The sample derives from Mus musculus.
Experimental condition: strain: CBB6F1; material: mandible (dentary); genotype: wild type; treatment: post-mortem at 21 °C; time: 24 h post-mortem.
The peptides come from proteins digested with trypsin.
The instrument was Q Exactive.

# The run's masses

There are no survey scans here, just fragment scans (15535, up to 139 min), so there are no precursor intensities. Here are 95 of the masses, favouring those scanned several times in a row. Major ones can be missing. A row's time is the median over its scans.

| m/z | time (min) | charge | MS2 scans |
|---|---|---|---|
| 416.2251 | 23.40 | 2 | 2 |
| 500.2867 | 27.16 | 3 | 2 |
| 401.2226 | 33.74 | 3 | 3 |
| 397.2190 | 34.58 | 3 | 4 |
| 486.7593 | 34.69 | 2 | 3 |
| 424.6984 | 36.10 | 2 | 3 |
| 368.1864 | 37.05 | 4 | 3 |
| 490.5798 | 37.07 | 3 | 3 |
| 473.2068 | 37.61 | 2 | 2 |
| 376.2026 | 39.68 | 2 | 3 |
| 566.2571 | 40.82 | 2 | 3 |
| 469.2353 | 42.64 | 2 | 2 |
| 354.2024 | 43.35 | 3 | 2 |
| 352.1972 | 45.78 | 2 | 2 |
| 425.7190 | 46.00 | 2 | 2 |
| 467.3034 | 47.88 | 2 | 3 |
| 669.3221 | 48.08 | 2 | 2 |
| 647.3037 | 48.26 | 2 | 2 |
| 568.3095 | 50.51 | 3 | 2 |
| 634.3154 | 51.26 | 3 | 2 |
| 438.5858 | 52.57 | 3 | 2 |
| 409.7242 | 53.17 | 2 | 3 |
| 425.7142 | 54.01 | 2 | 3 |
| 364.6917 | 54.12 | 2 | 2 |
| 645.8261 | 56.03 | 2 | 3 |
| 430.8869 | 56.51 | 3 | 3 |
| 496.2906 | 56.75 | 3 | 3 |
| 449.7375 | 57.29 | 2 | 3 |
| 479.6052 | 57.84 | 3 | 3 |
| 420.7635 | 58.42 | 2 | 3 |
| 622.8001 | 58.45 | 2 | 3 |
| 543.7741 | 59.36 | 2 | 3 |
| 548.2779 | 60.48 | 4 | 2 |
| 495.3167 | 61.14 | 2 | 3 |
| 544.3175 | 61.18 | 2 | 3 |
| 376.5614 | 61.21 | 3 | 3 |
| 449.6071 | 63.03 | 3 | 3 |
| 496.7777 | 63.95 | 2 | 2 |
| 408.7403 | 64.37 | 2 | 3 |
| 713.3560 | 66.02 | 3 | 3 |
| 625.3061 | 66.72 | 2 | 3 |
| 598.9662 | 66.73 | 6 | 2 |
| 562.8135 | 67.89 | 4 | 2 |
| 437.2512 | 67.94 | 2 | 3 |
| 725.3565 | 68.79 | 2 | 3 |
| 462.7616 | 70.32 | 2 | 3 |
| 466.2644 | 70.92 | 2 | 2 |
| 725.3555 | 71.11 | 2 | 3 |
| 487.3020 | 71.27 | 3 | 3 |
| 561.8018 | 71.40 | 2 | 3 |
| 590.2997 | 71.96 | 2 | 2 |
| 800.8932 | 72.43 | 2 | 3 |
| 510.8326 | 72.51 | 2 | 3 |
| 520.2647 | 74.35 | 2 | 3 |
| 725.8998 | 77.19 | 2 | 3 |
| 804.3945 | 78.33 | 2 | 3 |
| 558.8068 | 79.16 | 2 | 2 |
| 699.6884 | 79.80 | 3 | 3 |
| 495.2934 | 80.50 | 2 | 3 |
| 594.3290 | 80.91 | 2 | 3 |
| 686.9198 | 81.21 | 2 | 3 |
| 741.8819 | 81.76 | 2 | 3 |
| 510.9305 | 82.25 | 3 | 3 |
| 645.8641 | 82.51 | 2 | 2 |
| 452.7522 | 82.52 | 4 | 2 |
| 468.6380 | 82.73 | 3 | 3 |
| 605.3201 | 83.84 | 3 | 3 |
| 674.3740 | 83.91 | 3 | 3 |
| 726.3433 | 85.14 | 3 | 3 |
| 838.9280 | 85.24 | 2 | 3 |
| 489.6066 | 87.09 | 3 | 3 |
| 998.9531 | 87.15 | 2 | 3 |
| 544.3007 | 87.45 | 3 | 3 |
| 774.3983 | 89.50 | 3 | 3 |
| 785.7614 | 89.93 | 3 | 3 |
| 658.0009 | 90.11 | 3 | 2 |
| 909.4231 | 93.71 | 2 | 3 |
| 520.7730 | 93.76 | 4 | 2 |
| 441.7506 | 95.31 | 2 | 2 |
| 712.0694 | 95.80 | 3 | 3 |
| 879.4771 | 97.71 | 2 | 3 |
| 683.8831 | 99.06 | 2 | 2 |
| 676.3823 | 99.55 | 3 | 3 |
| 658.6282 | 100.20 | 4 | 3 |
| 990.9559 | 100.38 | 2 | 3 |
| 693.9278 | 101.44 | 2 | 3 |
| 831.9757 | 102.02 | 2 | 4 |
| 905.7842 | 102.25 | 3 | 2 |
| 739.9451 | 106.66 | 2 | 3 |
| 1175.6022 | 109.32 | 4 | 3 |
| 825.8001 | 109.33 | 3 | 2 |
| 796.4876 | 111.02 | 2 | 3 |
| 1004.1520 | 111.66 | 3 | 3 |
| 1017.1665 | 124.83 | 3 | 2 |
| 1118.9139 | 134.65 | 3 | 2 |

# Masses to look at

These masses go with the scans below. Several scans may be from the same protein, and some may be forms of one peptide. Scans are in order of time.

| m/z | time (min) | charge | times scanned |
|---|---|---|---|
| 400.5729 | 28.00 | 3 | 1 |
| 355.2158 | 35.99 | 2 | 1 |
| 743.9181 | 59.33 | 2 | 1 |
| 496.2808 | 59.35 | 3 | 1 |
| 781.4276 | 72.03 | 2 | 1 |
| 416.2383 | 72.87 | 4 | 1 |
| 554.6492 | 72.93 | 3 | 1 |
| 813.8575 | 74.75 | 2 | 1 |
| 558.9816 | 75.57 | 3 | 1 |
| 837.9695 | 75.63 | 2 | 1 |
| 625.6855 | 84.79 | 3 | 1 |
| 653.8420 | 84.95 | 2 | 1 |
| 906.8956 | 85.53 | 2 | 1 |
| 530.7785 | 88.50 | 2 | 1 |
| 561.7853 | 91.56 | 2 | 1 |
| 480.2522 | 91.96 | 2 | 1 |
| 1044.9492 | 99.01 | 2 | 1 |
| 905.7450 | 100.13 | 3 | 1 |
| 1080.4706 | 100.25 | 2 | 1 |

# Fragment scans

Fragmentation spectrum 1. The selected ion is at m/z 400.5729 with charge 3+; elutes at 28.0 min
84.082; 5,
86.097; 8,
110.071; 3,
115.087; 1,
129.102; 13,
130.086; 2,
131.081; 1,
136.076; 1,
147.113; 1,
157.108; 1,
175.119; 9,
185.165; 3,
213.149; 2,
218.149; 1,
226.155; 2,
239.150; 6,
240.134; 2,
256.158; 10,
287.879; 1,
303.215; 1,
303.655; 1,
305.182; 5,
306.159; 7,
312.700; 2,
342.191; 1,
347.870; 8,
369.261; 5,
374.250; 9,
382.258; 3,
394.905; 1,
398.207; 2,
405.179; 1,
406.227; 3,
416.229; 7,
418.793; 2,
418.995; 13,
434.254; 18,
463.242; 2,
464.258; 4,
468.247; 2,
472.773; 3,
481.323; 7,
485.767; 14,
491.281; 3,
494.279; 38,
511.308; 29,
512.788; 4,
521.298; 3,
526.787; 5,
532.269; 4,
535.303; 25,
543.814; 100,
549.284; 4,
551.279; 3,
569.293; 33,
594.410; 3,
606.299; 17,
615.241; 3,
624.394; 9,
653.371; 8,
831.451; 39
Putative peptide: LVRPKGDKMR
ID confidence: firm
From: Serpin H1 (Serpinh1, P19324)
Peak identities: immonium K-NH3 84.082 | immonium L/I 86.097 | y1-H2O 157.108 | y1 175.119 | a2 185.165 | PK internal 226.155 | y5²⁺ 303.655 | y2 306.159 | b3 369.261 | RPK internal 382.258 | y7²⁺ 416.229 | y3 434.254 | VRPK internal 481.323 | y8-NH3²⁺ 485.767 | y8²⁺ 494.279 | y9-NH3²⁺ 535.303 | y9²⁺ 543.814 | y4 549.284 | b5 594.410 | y5 606.299 | y7 831.451

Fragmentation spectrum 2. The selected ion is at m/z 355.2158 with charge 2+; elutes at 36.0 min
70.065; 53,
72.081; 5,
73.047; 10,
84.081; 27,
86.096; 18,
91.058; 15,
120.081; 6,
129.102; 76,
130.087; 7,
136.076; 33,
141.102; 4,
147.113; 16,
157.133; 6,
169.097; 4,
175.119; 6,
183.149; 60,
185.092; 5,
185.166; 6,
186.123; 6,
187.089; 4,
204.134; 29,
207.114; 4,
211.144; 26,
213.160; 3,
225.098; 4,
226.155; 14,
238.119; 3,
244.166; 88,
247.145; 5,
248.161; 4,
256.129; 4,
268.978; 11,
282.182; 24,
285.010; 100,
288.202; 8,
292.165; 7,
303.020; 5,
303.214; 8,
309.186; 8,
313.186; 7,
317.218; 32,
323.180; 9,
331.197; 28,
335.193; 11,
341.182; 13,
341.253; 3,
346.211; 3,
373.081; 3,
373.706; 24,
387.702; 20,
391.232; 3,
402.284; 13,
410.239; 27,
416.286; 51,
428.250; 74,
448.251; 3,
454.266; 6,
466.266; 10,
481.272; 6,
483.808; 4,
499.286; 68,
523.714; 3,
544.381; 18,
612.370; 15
Putative peptide: PLAPSPK
ID confidence: firm
From: ATP synthase F(0) complex subunit 8 (Mtatp8, P03930)
Peak identities: immonium P 70.065 | immonium K-NH3 84.081 | immonium L/I 86.096 | y1-H2O 129.102 | y1-NH3 130.087 | AP-CO internal 141.102 | y1 147.113 | AP internal 169.097 | a2 183.149 | PS internal 185.092 | b2 211.144 | y2-H2O 226.155 | APS-H2O internal 238.119 | y2 244.166 | APS internal 256.129 | b3 282.182 | y3-H2O 313.186 | y3 331.197 | precursor-H2O²⁺ 346.211 | y4-H2O 410.239 | y4 428.250 | b5-H2O 448.251 | b5 466.266 | y5-H2O 481.272 | y5 499.286 | y6 612.370

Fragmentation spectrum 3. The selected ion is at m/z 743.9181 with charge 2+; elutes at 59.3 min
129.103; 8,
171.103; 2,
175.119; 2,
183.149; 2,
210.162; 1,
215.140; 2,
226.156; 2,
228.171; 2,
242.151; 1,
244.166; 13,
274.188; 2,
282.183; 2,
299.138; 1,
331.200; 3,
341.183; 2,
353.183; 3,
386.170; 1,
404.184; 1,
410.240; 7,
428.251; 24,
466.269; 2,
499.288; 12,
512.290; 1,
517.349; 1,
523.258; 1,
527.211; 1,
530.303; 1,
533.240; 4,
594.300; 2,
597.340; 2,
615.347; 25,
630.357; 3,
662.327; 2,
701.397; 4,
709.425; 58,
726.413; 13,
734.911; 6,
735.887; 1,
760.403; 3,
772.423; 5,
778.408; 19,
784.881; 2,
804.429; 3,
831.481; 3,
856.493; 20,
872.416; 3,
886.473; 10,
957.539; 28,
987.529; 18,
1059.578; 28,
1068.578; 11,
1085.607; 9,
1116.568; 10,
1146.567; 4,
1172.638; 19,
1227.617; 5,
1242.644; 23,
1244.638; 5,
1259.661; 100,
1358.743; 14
Relative to scan 2, this peptide measures about 777.40 Da heavier. Shared peaks include that scan's y2, y3, y4 and y5. Shifted by that mass: that scan's b3 to 1059.578 (b10 here).
Putative peptide: KVSSQTFPLAPSPK
ID confidence: firm
From: ATP synthase F(0) complex subunit 8 (Mtatp8, P03930)
Peak identities: y1-H2O 129.103 | b2-H2O 210.162 | y2-H2O 226.156 | b2 228.171 | y2 244.166 | PLA internal 282.183 | y3 331.200 | APSP internal 353.183 | y4-H2O 410.240 | y4 428.251 | PLAPS internal 466.269 | y5 499.288 | b5-H2O 512.290 | b5 530.303 | y7 709.425 | precursor-H2O²⁺ 734.911 | b7-H2O 760.403 | b7 778.408 | y8 856.493 | y9 957.539 | b10 1059.578 | y10-NH3 1068.578 | y10 1085.607 | y11 1172.638 | y12-NH3 1242.644 | y12 1259.661 | y13 1358.743

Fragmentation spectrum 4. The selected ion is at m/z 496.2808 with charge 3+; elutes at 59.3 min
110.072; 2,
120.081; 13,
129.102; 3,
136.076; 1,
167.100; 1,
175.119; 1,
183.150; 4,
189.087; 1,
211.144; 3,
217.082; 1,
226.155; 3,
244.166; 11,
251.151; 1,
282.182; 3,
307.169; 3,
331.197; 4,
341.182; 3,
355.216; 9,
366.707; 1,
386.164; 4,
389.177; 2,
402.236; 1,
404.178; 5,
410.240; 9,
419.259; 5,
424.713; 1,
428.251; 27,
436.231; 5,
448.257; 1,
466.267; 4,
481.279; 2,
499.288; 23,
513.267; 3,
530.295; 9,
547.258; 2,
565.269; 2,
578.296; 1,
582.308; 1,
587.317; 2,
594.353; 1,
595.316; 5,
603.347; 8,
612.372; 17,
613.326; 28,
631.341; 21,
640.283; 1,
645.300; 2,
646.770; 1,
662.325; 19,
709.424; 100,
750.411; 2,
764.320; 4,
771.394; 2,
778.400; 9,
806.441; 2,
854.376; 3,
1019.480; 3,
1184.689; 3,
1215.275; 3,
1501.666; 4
Same neutral mass as scan 3, in a different charge state and at about the same time. Recurring here: scan 3's b5, y2, y3, y4, y5 and y7.
Putative peptide: KVSSQTFPLAPSPK
ID confidence: firm
From: ATP synthase F(0) complex subunit 8 (Mtatp8, P03930)
Peak identities: immonium F 120.081 | y1-H2O 129.102 | b2-NH3 211.144 | y2-H2O 226.155 | y2 244.166 | PLA internal 282.182 | b6-H2O²⁺ 307.169 | y3 331.197 | y7²⁺ 355.216 | b4 402.236 | SSQT internal 404.178 | y4-H2O 410.240 | y4 428.251 | PLAPS internal 466.267 | y5-H2O 481.279 | y5 499.288 | b5-NH3 513.267 | b5 530.295 | a6 603.347 | y6 612.372 | b6-H2O 613.326 | b6 631.341 | y7 709.424

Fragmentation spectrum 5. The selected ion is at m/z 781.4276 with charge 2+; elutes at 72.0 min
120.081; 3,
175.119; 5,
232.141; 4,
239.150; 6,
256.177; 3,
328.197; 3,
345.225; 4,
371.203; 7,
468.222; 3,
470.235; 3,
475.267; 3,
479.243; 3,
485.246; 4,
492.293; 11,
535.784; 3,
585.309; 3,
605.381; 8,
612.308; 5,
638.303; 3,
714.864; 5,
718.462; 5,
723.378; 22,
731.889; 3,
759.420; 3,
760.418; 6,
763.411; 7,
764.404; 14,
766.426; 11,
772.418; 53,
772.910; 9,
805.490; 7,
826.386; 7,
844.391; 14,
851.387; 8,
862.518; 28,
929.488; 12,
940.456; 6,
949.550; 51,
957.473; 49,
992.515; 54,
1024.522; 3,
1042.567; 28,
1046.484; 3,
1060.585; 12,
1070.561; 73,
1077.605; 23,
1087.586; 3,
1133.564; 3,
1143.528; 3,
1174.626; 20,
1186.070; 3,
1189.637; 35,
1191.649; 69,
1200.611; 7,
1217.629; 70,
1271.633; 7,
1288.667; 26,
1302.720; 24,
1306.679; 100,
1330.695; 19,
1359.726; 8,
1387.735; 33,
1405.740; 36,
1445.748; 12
Putative peptide: VRDNQSGSLLFIGR
ID confidence: firm
From: Serpin H1 (Serpinh1, P19324)
Peak identities: immonium F 120.081 | y1 175.119 | y2 232.141 | b2-NH3 239.150 | b2 256.177 | y3-NH3 328.197 | y3 345.225 | b3 371.203 | b4-NH3 468.222 | b9-H2O²⁺ 470.235 | y4-NH3 475.267 | b9²⁺ 479.243 | b4 485.246 | y4 492.293 | b10²⁺ 535.784 | y5 605.381 | y6 718.462 | y13-NH3²⁺ 723.378 | y13²⁺ 731.889 | precursor-H2O²⁺ 772.418 | precursor-NH3²⁺ 772.910 | y7 805.490 | b8-H2O 826.386 | b8 844.391 | y8 862.518 | b9-NH3 940.456 | y9 949.550 | b9 957.473 | a10 1042.567 | y10-NH3 1060.585 | b10 1070.561 | y10 1077.605 | y11-NH3 1174.626 | a11 1189.637 | y11 1191.649 | b11-NH3 1200.611 | b11 1217.629 | y12-H2O 1288.667 | y12 1306.679 | b13 1387.735 | y13-NH3 1445.748

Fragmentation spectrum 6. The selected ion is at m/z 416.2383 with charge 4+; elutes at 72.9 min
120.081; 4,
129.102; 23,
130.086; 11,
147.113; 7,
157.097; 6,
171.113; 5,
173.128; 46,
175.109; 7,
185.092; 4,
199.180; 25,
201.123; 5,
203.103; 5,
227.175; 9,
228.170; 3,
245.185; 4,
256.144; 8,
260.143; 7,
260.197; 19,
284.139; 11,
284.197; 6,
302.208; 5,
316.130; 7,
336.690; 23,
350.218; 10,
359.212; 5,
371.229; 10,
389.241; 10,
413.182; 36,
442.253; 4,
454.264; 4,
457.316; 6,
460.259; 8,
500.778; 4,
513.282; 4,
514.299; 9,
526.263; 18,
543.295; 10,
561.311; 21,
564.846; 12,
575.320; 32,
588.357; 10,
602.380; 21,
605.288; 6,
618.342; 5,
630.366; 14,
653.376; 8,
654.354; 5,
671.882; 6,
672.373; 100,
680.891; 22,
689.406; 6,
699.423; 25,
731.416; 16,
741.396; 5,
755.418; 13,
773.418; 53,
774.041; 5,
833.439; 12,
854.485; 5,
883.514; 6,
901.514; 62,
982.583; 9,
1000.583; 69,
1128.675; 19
Putative peptide: SLTTMKVKTPWELK
ID confidence: firm
From: ATP synthase F(0) complex subunit 8 (Mtatp8, P03930)
Peak identities: y1-H2O 129.102 | y1-NH3 130.086 | y1 147.113 | a2 173.128 | TT-CO internal 175.109 | TT-H2O internal 185.092 | b2 201.123 | TT internal 203.103 | KV internal 228.170 | PW-CO internal 256.144 | MK internal 260.143 | y2 260.197 | PW internal 284.139 | WE internal 316.130 | y5²⁺ 336.690 | MKV internal 359.212 | y3-H2O 371.229 | y3 389.241 | PWE internal 413.182 | y7-H2O²⁺ 442.253 | y11³⁺ 454.264 | KVKT internal 457.316 | TMKV internal 460.259 | KTPW internal 513.282 | PWEL internal 526.263 | y9²⁺ 564.846 | y4 575.320 | y10²⁺ 630.366 | y5-H2O 654.354 | y11-H2O²⁺ 671.882 | y5 672.373 | y11²⁺ 680.891 | y12²⁺ 731.416 | y6-H2O 755.418 | y6 773.418 | y7-H2O 883.514 | y7 901.514 | y8-H2O 982.583 | y8 1000.583 | y9 1128.675

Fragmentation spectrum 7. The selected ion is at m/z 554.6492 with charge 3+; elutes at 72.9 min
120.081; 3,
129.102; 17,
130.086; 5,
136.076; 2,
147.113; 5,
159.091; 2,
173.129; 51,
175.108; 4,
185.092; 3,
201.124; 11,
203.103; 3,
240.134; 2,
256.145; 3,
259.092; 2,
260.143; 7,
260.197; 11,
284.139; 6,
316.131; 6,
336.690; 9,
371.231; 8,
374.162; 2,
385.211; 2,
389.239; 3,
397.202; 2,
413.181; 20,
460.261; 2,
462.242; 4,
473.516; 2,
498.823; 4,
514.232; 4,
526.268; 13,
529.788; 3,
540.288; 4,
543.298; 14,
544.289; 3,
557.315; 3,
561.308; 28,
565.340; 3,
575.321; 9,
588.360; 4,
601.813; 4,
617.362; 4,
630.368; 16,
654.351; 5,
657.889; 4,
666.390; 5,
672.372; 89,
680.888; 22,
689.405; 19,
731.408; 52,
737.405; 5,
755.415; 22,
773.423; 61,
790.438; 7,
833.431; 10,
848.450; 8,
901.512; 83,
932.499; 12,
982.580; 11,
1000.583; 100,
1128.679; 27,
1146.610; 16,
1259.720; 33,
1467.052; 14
Same neutral mass as scan 6, at another charge and at about the same time. Recurring here: that scan's y5²⁺, y6, y7, y8, y9, y10²⁺, y11²⁺ and y12²⁺.
Putative peptide: SLTTMKVKTPWELK
ID confidence: firm
From: ATP synthase F(0) complex subunit 8 (Mtatp8, P03930)
Peak identities: y1-H2O 129.102 | y1-NH3 130.086 | y1 147.113 | immonium W 159.091 | a2 173.129 | TT-CO internal 175.108 | TT-H2O internal 185.092 | b2 201.124 | TT internal 203.103 | PW-CO internal 256.145 | MK internal 260.143 | y2 260.197 | PW internal 284.139 | WE internal 316.131 | y5²⁺ 336.690 | y3-H2O 371.231 | b4-H2O 385.211 | y3 389.239 | PWE internal 413.181 | TMKV internal 460.261 | TTMK internal 462.242 | TPWE internal 514.232 | PWEL internal 526.268 | y4 575.321 | y10²⁺ 630.368 | y5 672.372 | y11²⁺ 680.888 | y12²⁺ 731.408 | y6-H2O 755.415 | y6 773.423 | y7 901.512 | y8-H2O 982.580 | y8 1000.583 | y9 1128.679 | y10 1259.720

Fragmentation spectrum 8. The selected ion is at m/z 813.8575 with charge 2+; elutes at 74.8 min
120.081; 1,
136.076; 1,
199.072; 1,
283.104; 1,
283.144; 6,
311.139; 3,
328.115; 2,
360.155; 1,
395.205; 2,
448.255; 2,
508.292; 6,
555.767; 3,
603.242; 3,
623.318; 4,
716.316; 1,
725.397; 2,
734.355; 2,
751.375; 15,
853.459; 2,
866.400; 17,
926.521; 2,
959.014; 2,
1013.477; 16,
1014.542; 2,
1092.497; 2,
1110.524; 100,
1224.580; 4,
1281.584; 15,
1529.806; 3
Putative peptide: DTEGNPFDQDIYGR
ID confidence: firm
From: Serpin H1 (Serpinh1, P19324)
Peak identities: immonium F 120.081 | immonium Y 136.076 | b2-H2O 199.072 | b3-H2O 328.115 | PFD internal 360.155 | y3 395.205 | y4 508.292 | y9²⁺ 555.767 | PFDQD internal 603.242 | y5 623.318 | y6-NH3 734.355 | y6 751.375 | y7 866.400 | y8 1013.477 | y9-H2O 1092.497 | y9 1110.524 | y10 1224.580 | y11 1281.584

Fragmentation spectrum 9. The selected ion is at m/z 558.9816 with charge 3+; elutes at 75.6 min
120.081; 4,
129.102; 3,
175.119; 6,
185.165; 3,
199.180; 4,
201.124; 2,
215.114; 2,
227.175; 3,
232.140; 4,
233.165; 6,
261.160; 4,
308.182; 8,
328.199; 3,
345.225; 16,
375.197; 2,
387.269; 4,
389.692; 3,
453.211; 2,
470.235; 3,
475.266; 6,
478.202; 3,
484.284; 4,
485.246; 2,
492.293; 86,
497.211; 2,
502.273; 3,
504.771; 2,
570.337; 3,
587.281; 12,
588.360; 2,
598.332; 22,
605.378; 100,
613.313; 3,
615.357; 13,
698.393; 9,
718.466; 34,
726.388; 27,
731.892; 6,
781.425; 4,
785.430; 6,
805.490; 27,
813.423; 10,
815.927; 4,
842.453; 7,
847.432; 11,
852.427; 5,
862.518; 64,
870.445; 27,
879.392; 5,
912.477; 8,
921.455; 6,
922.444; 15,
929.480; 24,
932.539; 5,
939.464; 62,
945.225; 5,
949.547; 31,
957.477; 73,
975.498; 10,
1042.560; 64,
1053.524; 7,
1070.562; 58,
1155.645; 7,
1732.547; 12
Against scan 5, this peptide measures about 113.08 Da heavier. Shared peaks include scan 5's y3, y4, y5, y6, y7, y8, y9 and y13²⁺. Moved by the same mass: that scan's b3 to 484.284 (b4 here), b4 to 598.332 (b5 here), b8 to 957.477 (b9 here), b9 to 1070.562 (b10 here).
Putative peptide: LVRDNQSGSLLFIGR
ID confidence: firm
From: Serpin H1 (Serpinh1, P19324)
Peak identities: immonium F 120.081 | y1 175.119 | a2 185.165 | LL-CO internal 199.180 | SL internal 201.124 | y2-NH3 215.114 | LL internal 227.175 | y2 232.140 | LF-CO internal 233.165 | LF internal 261.160 | y3-NH3 328.199 | y3 345.225 | b9-H2O²⁺ 470.235 | y4-NH3 475.266 | b4 484.284 | VRDN internal 485.246 | y4 492.293 | a5 570.337 | b5 598.332 | y5 605.378 | a6 698.393 | y6 718.466 | b6 726.388 | y13²⁺ 731.892 | y14²⁺ 781.425 | a7 785.430 | y7 805.490 | b7 813.423 | a8 842.453 | b8-H2O 852.427 | y8 862.518 | b8 870.445 | a9 929.480 | b9-H2O 939.464 | y9 949.547 | b9 957.477 | a10 1042.560 | b10-NH3 1053.524 | b10 1070.562

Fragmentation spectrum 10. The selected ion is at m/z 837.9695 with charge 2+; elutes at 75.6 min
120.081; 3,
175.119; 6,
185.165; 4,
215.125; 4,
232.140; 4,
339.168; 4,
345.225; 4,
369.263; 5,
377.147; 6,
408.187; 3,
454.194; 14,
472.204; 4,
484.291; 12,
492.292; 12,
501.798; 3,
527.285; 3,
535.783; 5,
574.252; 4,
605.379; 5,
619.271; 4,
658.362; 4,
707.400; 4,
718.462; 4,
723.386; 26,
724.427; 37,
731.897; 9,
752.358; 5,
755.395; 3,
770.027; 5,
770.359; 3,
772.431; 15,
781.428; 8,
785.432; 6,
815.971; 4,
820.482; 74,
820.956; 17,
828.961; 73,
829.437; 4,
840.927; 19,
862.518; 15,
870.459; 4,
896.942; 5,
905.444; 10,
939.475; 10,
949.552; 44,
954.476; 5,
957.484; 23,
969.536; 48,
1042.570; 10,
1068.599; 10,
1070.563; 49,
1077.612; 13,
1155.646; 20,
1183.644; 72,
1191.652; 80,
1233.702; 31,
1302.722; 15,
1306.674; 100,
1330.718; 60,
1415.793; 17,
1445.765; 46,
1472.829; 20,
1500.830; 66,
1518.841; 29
Same neutral mass as scan 9, at another charge and at about the same time. Shared peaks include that scan's y3, y4, y5, y6, y8, y9, y13²⁺ and y14²⁺.
Putative peptide: LVRDNQSGSLLFIGR
ID confidence: firm
From: Serpin H1 (Serpinh1, P19324)
Peak identities: immonium F 120.081 | y1 175.119 | a2 185.165 | y2 232.140 | y3 345.225 | b3 369.263 | b4 484.291 | y4 492.292 | b10²⁺ 535.783 | y5 605.379 | y6 718.462 | y13-NH3²⁺ 723.386 | y13²⁺ 731.897 | y14-H2O²⁺ 772.431 | y14²⁺ 781.428 | precursor-H2O²⁺ 828.961 | y8 862.518 | b8 870.459 | b9-H2O 939.475 | y9 949.552 | b9 957.484 | a10 1042.570 | b10 1070.563 | y10 1077.612 | a11 1155.646 | b11 1183.644 | y11 1191.652 | a12 1302.722 | y12 1306.674 | b12 1330.718 | y13-NH3 1445.765 | a14 1472.829 | b14 1500.830

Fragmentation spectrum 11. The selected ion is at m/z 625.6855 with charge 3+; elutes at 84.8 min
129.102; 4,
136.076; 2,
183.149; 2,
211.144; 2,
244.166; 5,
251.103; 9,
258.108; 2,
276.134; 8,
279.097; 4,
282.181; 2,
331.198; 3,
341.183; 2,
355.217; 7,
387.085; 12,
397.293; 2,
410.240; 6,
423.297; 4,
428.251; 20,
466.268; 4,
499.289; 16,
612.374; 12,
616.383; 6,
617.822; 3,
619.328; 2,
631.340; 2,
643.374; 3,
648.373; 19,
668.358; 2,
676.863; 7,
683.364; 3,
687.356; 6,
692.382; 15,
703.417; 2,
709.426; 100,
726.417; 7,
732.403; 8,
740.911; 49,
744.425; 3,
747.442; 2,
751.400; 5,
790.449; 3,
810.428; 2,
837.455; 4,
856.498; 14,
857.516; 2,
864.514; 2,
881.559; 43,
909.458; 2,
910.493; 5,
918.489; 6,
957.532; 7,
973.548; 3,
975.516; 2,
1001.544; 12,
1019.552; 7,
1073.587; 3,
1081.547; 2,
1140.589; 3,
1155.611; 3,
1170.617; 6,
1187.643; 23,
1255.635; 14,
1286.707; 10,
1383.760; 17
Relative to scan 3, the neutral mass is about 388.21 Da heavier. Shared peaks include scan 3's y2, y3, y4, y5, y7, y8 and y9. Moved by the same mass: that scan's b2 to 616.383 (b5 here).
Putative peptide: FQLKVSSQTFPLAPSPK
ID confidence: firm
From: ATP synthase F(0) complex subunit 8 (Mtatp8, P03930)
Peak identities: y1-H2O 129.102 | PL-CO internal 183.149 | PL internal 211.144 | y2 244.166 | b2 276.134 | PLA internal 282.181 | y3 331.198 | y7²⁺ 355.217 | y4-H2O 410.240 | y4 428.251 | PLAPS internal 466.268 | y5 499.289 | y6 612.374 | b5 616.383 | b6 703.417 | y7 709.426 | b7 790.449 | y8 856.498 | y9 957.532 | b9-H2O 1001.544 | b9 1019.552 | y11-NH3 1155.611

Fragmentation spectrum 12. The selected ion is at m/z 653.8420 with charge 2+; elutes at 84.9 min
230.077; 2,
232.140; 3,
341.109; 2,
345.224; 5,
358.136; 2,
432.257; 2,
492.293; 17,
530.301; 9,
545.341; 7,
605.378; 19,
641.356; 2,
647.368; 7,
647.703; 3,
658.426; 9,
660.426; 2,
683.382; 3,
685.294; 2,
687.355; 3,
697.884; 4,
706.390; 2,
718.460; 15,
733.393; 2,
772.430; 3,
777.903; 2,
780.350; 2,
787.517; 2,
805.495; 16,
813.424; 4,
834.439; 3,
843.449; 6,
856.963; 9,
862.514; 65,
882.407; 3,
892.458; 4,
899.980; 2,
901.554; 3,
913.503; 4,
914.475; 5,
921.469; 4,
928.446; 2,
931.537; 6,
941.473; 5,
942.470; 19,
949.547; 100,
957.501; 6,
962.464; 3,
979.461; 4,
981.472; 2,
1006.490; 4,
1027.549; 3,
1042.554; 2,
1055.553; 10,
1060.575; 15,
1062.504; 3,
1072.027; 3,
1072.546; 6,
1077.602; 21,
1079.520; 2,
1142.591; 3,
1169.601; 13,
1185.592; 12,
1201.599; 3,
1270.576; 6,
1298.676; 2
Relative to scan 5, this peptide measures about 255.17 Da lighter. The peaks in common include scan 5's y3, y4, y5, y6, y7, y8, y9 and y10. Shifted by that mass: that scan's b4 to 230.077 (b2 here), b11 to 962.464 (b9 here).
Putative peptide: DNQSGSLLFIGR
ID confidence: firm
From: Serpin H1 (Serpinh1, P19324)
Peak identities: b2 230.077 | y2 232.140 | b3-NH3 341.109 | y3 345.224 | b3 358.136 | y4 492.293 | y10-H2O²⁺ 530.301 | y5 605.378 | y6 718.460 | y7 805.495 | y8 862.514 | y9-H2O 931.537 | y9 949.547 | b9 962.464 | y10-NH3 1060.575 | y10 1077.602

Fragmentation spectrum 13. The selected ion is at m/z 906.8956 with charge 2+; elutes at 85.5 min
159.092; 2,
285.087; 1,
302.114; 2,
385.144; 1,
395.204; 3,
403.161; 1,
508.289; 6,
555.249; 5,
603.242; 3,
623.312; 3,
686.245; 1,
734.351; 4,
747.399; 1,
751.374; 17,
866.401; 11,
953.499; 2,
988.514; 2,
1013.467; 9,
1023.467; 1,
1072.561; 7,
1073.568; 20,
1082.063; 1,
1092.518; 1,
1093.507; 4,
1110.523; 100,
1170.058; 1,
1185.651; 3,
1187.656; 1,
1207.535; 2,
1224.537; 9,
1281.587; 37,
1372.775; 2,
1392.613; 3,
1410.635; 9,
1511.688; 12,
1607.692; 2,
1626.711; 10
Relative to scan 8, the neutral mass is about 186.08 Da heavier. Recurring here: that scan's y3, y4, y5, y6, y7, y8, y9 and y11. Shifted by that mass: scan 8's y10 to 1410.635 (y12 here).
Putative peptide: WDTEGNPFDQDIYGR
ID confidence: firm
From: Serpin H1 (Serpinh1, P19324)
Peak identities: immonium W 159.092 | b2 302.114 | y3 395.204 | b3 403.161 | y4 508.289 | PFDQD internal 603.242 | y5 623.312 | b6-NH3 686.245 | y6-NH3 734.351 | y6 751.374 | y7 866.401 | y8 1013.467 | y9-H2O 1092.518 | y9 1110.523 | y10-NH3 1207.535 | y11 1281.587 | y12-H2O 1392.613 | y12 1410.635 | y13 1511.688 | y14 1626.711

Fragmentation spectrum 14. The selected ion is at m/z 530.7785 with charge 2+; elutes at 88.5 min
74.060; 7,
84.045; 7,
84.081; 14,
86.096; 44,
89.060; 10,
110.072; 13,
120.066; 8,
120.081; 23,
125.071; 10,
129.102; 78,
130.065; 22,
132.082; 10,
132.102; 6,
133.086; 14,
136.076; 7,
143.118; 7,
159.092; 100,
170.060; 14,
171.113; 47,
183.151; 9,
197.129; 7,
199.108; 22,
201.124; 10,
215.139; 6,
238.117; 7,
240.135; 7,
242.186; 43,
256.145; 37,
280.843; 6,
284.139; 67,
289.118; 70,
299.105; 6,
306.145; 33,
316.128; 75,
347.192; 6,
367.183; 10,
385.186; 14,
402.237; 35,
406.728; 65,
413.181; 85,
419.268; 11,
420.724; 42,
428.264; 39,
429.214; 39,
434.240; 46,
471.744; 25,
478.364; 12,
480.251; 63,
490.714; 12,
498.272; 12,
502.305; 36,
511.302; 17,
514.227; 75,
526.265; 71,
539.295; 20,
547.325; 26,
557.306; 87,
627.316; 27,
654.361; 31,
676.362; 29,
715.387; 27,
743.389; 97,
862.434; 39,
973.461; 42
Putative peptide: TPWELKWT
ID confidence: firm
From: ATP synthase F(0) complex subunit 8 (Mtatp8, P03930)
Peak identities: a1 74.060 | immonium E-H2O 84.045 | immonium K-NH3 84.081 | immonium L/I 86.096 | y1 120.066 | immonium W 159.092 | a2 171.113 | b2 199.108 | y2 306.145 | b3-H2O 367.183 | b3 385.186 | PWE internal 413.181 | LKW internal 428.264 | WEL internal 429.214 | y3 434.240 | y7-NH3²⁺ 471.744 | y7²⁺ 480.251 | b4 514.227 | PWEL internal 526.265 | y4 547.325 | WELK internal 557.306 | b5 627.316 | PWELK internal 654.361 | y5 676.362 | y6 862.434

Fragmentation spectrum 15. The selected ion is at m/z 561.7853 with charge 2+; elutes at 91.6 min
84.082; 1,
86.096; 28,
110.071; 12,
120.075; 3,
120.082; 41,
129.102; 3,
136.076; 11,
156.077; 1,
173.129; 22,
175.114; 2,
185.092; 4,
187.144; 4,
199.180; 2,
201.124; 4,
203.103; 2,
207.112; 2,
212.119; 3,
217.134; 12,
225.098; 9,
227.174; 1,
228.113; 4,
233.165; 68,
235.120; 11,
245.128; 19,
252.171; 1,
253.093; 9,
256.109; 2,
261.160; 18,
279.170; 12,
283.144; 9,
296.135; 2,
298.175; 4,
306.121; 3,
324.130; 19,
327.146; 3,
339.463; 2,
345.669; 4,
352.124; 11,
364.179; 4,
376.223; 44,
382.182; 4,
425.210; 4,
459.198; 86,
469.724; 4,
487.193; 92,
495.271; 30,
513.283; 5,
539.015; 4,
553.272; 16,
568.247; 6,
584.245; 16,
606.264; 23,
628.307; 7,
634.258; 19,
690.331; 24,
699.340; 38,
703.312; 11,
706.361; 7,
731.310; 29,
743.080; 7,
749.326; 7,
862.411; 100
Putative peptide: LFYADHPFI
ID confidence: firm
From: Serpin H1 (Serpinh1, P19324)
Peak identities: immonium L/I 86.096 | immonium H 110.071 | immonium F 120.082 | immonium Y 136.076 | PF-CO internal 217.134 | DH-CO internal 225.098 | a2 233.165 | HP internal 235.120 | PF internal 245.128 | DH internal 253.093 | b2 261.160 | y2 279.170 | ADH internal 324.130 | y3 376.223 | YADH internal 487.193 | y4-H2O 495.271 | y4 513.283 | precursor-NH3²⁺ 553.272 | y5 628.307 | y6 699.340 | y7 862.411

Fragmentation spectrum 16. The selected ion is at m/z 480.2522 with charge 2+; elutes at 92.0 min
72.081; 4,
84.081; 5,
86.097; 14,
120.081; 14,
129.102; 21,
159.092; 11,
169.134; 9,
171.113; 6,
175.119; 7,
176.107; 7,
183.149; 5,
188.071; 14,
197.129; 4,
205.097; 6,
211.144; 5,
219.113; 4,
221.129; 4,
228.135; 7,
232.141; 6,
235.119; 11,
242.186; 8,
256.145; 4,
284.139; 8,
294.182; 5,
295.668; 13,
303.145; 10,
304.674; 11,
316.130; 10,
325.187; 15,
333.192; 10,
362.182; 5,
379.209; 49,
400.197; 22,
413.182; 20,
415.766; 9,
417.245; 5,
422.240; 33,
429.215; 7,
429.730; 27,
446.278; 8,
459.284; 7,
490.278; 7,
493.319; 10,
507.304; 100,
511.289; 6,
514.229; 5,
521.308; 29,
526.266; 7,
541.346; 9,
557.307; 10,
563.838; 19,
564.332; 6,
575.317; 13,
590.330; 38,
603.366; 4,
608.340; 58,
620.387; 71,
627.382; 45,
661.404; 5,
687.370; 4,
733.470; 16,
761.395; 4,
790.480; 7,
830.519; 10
Compared with scan 14, this peptide measures about 101.05 Da lighter. Recurring here: scan 14's b4. Moved by the same mass: scan 14's y2 to 205.097 (y1 here), y3 to 333.192 (y2 here), y4 to 446.278 (y3 here), y5 to 575.317 (y4 here), y6 to 761.395 (y5 here).
Putative peptide: TPWELKW
ID confidence: good
From: ATP synthase F(0) complex subunit 8 (Mtatp8, P03930)
Peak identities: immonium K-NH3 84.081 | immonium L/I 86.097 | immonium W 159.092 | a2 171.113 | y1 205.097 | y2 333.192 | y6²⁺ 429.730 | y3 446.278 | b4 514.229 | y4-H2O 557.307 | y4 575.317 | y5 761.395

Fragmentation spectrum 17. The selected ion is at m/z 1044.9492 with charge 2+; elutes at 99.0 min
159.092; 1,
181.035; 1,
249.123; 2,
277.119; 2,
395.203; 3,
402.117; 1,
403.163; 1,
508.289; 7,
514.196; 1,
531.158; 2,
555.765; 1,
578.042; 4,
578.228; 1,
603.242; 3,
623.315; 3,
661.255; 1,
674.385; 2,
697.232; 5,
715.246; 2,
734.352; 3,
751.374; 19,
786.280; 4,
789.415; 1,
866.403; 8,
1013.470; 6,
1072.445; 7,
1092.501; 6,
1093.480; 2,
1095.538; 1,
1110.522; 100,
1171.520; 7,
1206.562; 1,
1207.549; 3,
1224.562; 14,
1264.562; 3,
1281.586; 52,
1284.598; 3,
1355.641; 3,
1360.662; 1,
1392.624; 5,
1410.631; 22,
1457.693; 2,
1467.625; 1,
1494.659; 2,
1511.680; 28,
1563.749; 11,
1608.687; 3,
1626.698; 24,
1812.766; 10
Against scan 13, this peptide measures about 276.11 Da heavier. Shared peaks include scan 13's y6, y7, y8, y9, y11, y12, y13 and y14. Shifted by that mass: that scan's b2 to 578.228 (b4 here).
Putative peptide: FEWDTEGNPFDQDIYGR
ID confidence: firm
From: Serpin H1 (Serpinh1, P19324)
Peak identities: immonium W 159.092 | a2 249.123 | b2 277.119 | y3 395.203 | WDT internal 403.163 | y4 508.289 | y9²⁺ 555.765 | b4 578.228 | PFDQD internal 603.242 | y5 623.315 | y6-NH3 734.352 | y6 751.374 | y7 866.403 | y8 1013.470 | y9 1110.522 | y10-H2O 1206.562 | y10-NH3 1207.549 | y10 1224.562 | y11-NH3 1264.562 | y11 1281.586 | y12-H2O 1392.624 | y12 1410.631 | y13-NH3 1494.659 | y13 1511.680 | y14-H2O 1608.687 | y14 1626.698

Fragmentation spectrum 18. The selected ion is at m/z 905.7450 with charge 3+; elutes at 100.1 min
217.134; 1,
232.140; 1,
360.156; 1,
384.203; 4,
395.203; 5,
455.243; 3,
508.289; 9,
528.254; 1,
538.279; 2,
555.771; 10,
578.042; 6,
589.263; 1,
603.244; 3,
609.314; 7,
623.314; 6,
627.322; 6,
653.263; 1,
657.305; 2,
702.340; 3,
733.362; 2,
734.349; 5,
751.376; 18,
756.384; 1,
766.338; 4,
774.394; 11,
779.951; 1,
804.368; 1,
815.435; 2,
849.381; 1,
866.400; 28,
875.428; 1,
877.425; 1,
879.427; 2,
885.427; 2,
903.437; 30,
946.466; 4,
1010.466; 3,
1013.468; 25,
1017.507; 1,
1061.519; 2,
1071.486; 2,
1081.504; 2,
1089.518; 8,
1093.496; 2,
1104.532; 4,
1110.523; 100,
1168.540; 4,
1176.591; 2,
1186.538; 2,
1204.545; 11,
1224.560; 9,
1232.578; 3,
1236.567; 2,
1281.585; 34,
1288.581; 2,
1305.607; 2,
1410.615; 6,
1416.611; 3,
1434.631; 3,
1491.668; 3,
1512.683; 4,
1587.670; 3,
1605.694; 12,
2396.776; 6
Compared with scan 17, this peptide measures about 626.33 Da heavier. The peaks in common include that scan's y6, y7, y8, y9, y9²⁺, y10, y11 and y12. Shifted by that mass: scan 17's b2 to 903.437 (b8 here), b4 to 1204.545 (b10 here).
Putative peptide: VFHATAFEWDTEGNPFDQDIYGR
ID confidence: firm
From: Serpin H1 (Serpinh1, P19324)
Peak identities: y2 232.140 | PFD internal 360.156 | b3 384.203 | y3 395.203 | b4 455.243 | y4 508.289 | b5-H2O 538.279 | y9²⁺ 555.771 | PFDQD internal 603.244 | b6-H2O 609.314 | y5 623.314 | b6 627.322 | y6-H2O 733.362 | y6-NH3 734.349 | y6 751.376 | b7-H2O 756.384 | b7 774.394 | y7-NH3 849.381 | y7 866.400 | b8-H2O 885.427 | b8 903.437 | y8 1013.468 | a9 1061.519 | b9 1089.518 | y9-NH3 1093.496 | y9 1110.523 | b10-H2O 1186.538 | b10 1204.545 | y10 1224.560 | y11 1281.585 | y12 1410.615 | b12-H2O 1416.611 | b12 1434.631 | b13 1491.668 | b14-H2O 1587.670 | b14 1605.694

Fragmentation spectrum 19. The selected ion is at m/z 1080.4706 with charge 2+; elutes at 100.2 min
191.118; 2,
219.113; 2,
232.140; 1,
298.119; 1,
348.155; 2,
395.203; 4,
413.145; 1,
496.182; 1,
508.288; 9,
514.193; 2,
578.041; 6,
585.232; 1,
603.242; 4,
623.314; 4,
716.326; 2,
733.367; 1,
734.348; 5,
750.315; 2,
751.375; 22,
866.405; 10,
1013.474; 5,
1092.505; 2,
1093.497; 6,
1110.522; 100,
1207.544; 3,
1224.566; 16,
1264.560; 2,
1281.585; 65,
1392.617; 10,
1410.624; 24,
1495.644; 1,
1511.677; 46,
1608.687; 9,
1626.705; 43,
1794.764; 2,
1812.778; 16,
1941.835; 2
Relative to scan 17, this peptide measures about 71.04 Da heavier. The peaks in common include that scan's y7, y8, y9, y10, y11, y12, y13 and y14. Shifted by that mass: that scan's b2 to 348.155 (b3 here).
Putative peptide: AFEWDTEGNPFDQDIYGR
ID confidence: firm
From: Serpin H1 (Serpinh1, P19324)
Peak identities: a2 191.118 | b2 219.113 | y2 232.140 | b3 348.155 | y3 395.203 | y4 508.288 | PFDQD internal 603.242 | y5 623.314 | PFDQDI internal 716.326 | y6-H2O 733.367 | y6-NH3 734.348 | b6 750.315 | y6 751.375 | y7 866.405 | y8 1013.474 | y9-H2O 1092.505 | y9-NH3 1093.497 | y9 1110.522 | y10-NH3 1207.544 | y10 1224.566 | y11-NH3 1264.560 | y11 1281.585 | y12-H2O 1392.617 | y12 1410.624 | y13 1511.677 | y14-H2O 1608.687 | y14 1626.705 | y15-H2O 1794.764 | y15 1812.778 | y16 1941.835

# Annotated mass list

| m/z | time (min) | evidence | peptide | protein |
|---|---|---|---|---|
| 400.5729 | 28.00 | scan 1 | LVRPKGDKMR | Serpinh1 |
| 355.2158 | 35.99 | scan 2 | PLAPSPK | Mtatp8 |
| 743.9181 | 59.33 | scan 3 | KVSSQTFPLAPSPK | Mtatp8 |
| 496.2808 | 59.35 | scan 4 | KVSSQTFPLAPSPK | Mtatp8 |
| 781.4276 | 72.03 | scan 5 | VRDNQSGSLLFIGR | Serpinh1 |
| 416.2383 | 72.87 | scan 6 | SLTTMKVKTPWELK | Mtatp8 |
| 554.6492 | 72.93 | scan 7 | SLTTMKVKTPWELK | Mtatp8 |
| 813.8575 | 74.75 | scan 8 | DTEGNPFDQDIYGR | Serpinh1 |
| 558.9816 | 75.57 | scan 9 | LVRDNQSGSLLFIGR | Serpinh1 |
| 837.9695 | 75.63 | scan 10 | LVRDNQSGSLLFIGR | Serpinh1 |
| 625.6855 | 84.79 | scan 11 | FQLKVSSQTFPLAPSPK | Mtatp8 |
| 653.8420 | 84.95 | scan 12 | DNQSGSLLFIGR | Serpinh1 |
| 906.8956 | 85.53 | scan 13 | WDTEGNPFDQDIYGR | Serpinh1 |
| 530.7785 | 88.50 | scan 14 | TPWELKWT | Mtatp8 |
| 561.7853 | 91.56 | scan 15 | LFYADHPFI | Serpinh1 |
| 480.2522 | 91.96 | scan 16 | TPWELKW | Mtatp8 |
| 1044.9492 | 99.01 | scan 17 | FEWDTEGNPFDQDIYGR | Serpinh1 |
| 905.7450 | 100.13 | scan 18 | VFHATAFEWDTEGNPFDQDIYGR | Serpinh1 |
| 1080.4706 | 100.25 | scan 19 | AFEWDTEGNPFDQDIYGR | Serpinh1 |

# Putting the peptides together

- Scans 1, 5, 8, 9, 10, 12, 13, 15, 17, 18 and 19: 10 peptides of Serpin H1 (Serpinh1, P19324). These scans cover residues 350-372, 380-388 and 390-414 of its 417 residues.
- Scans 2, 3, 4, 6, 7, 11, 14 and 16: 6 peptides of ATP synthase F(0) complex subunit 8 (Mtatp8, P03930). These scans cover residues 24-56 of its 67 residues.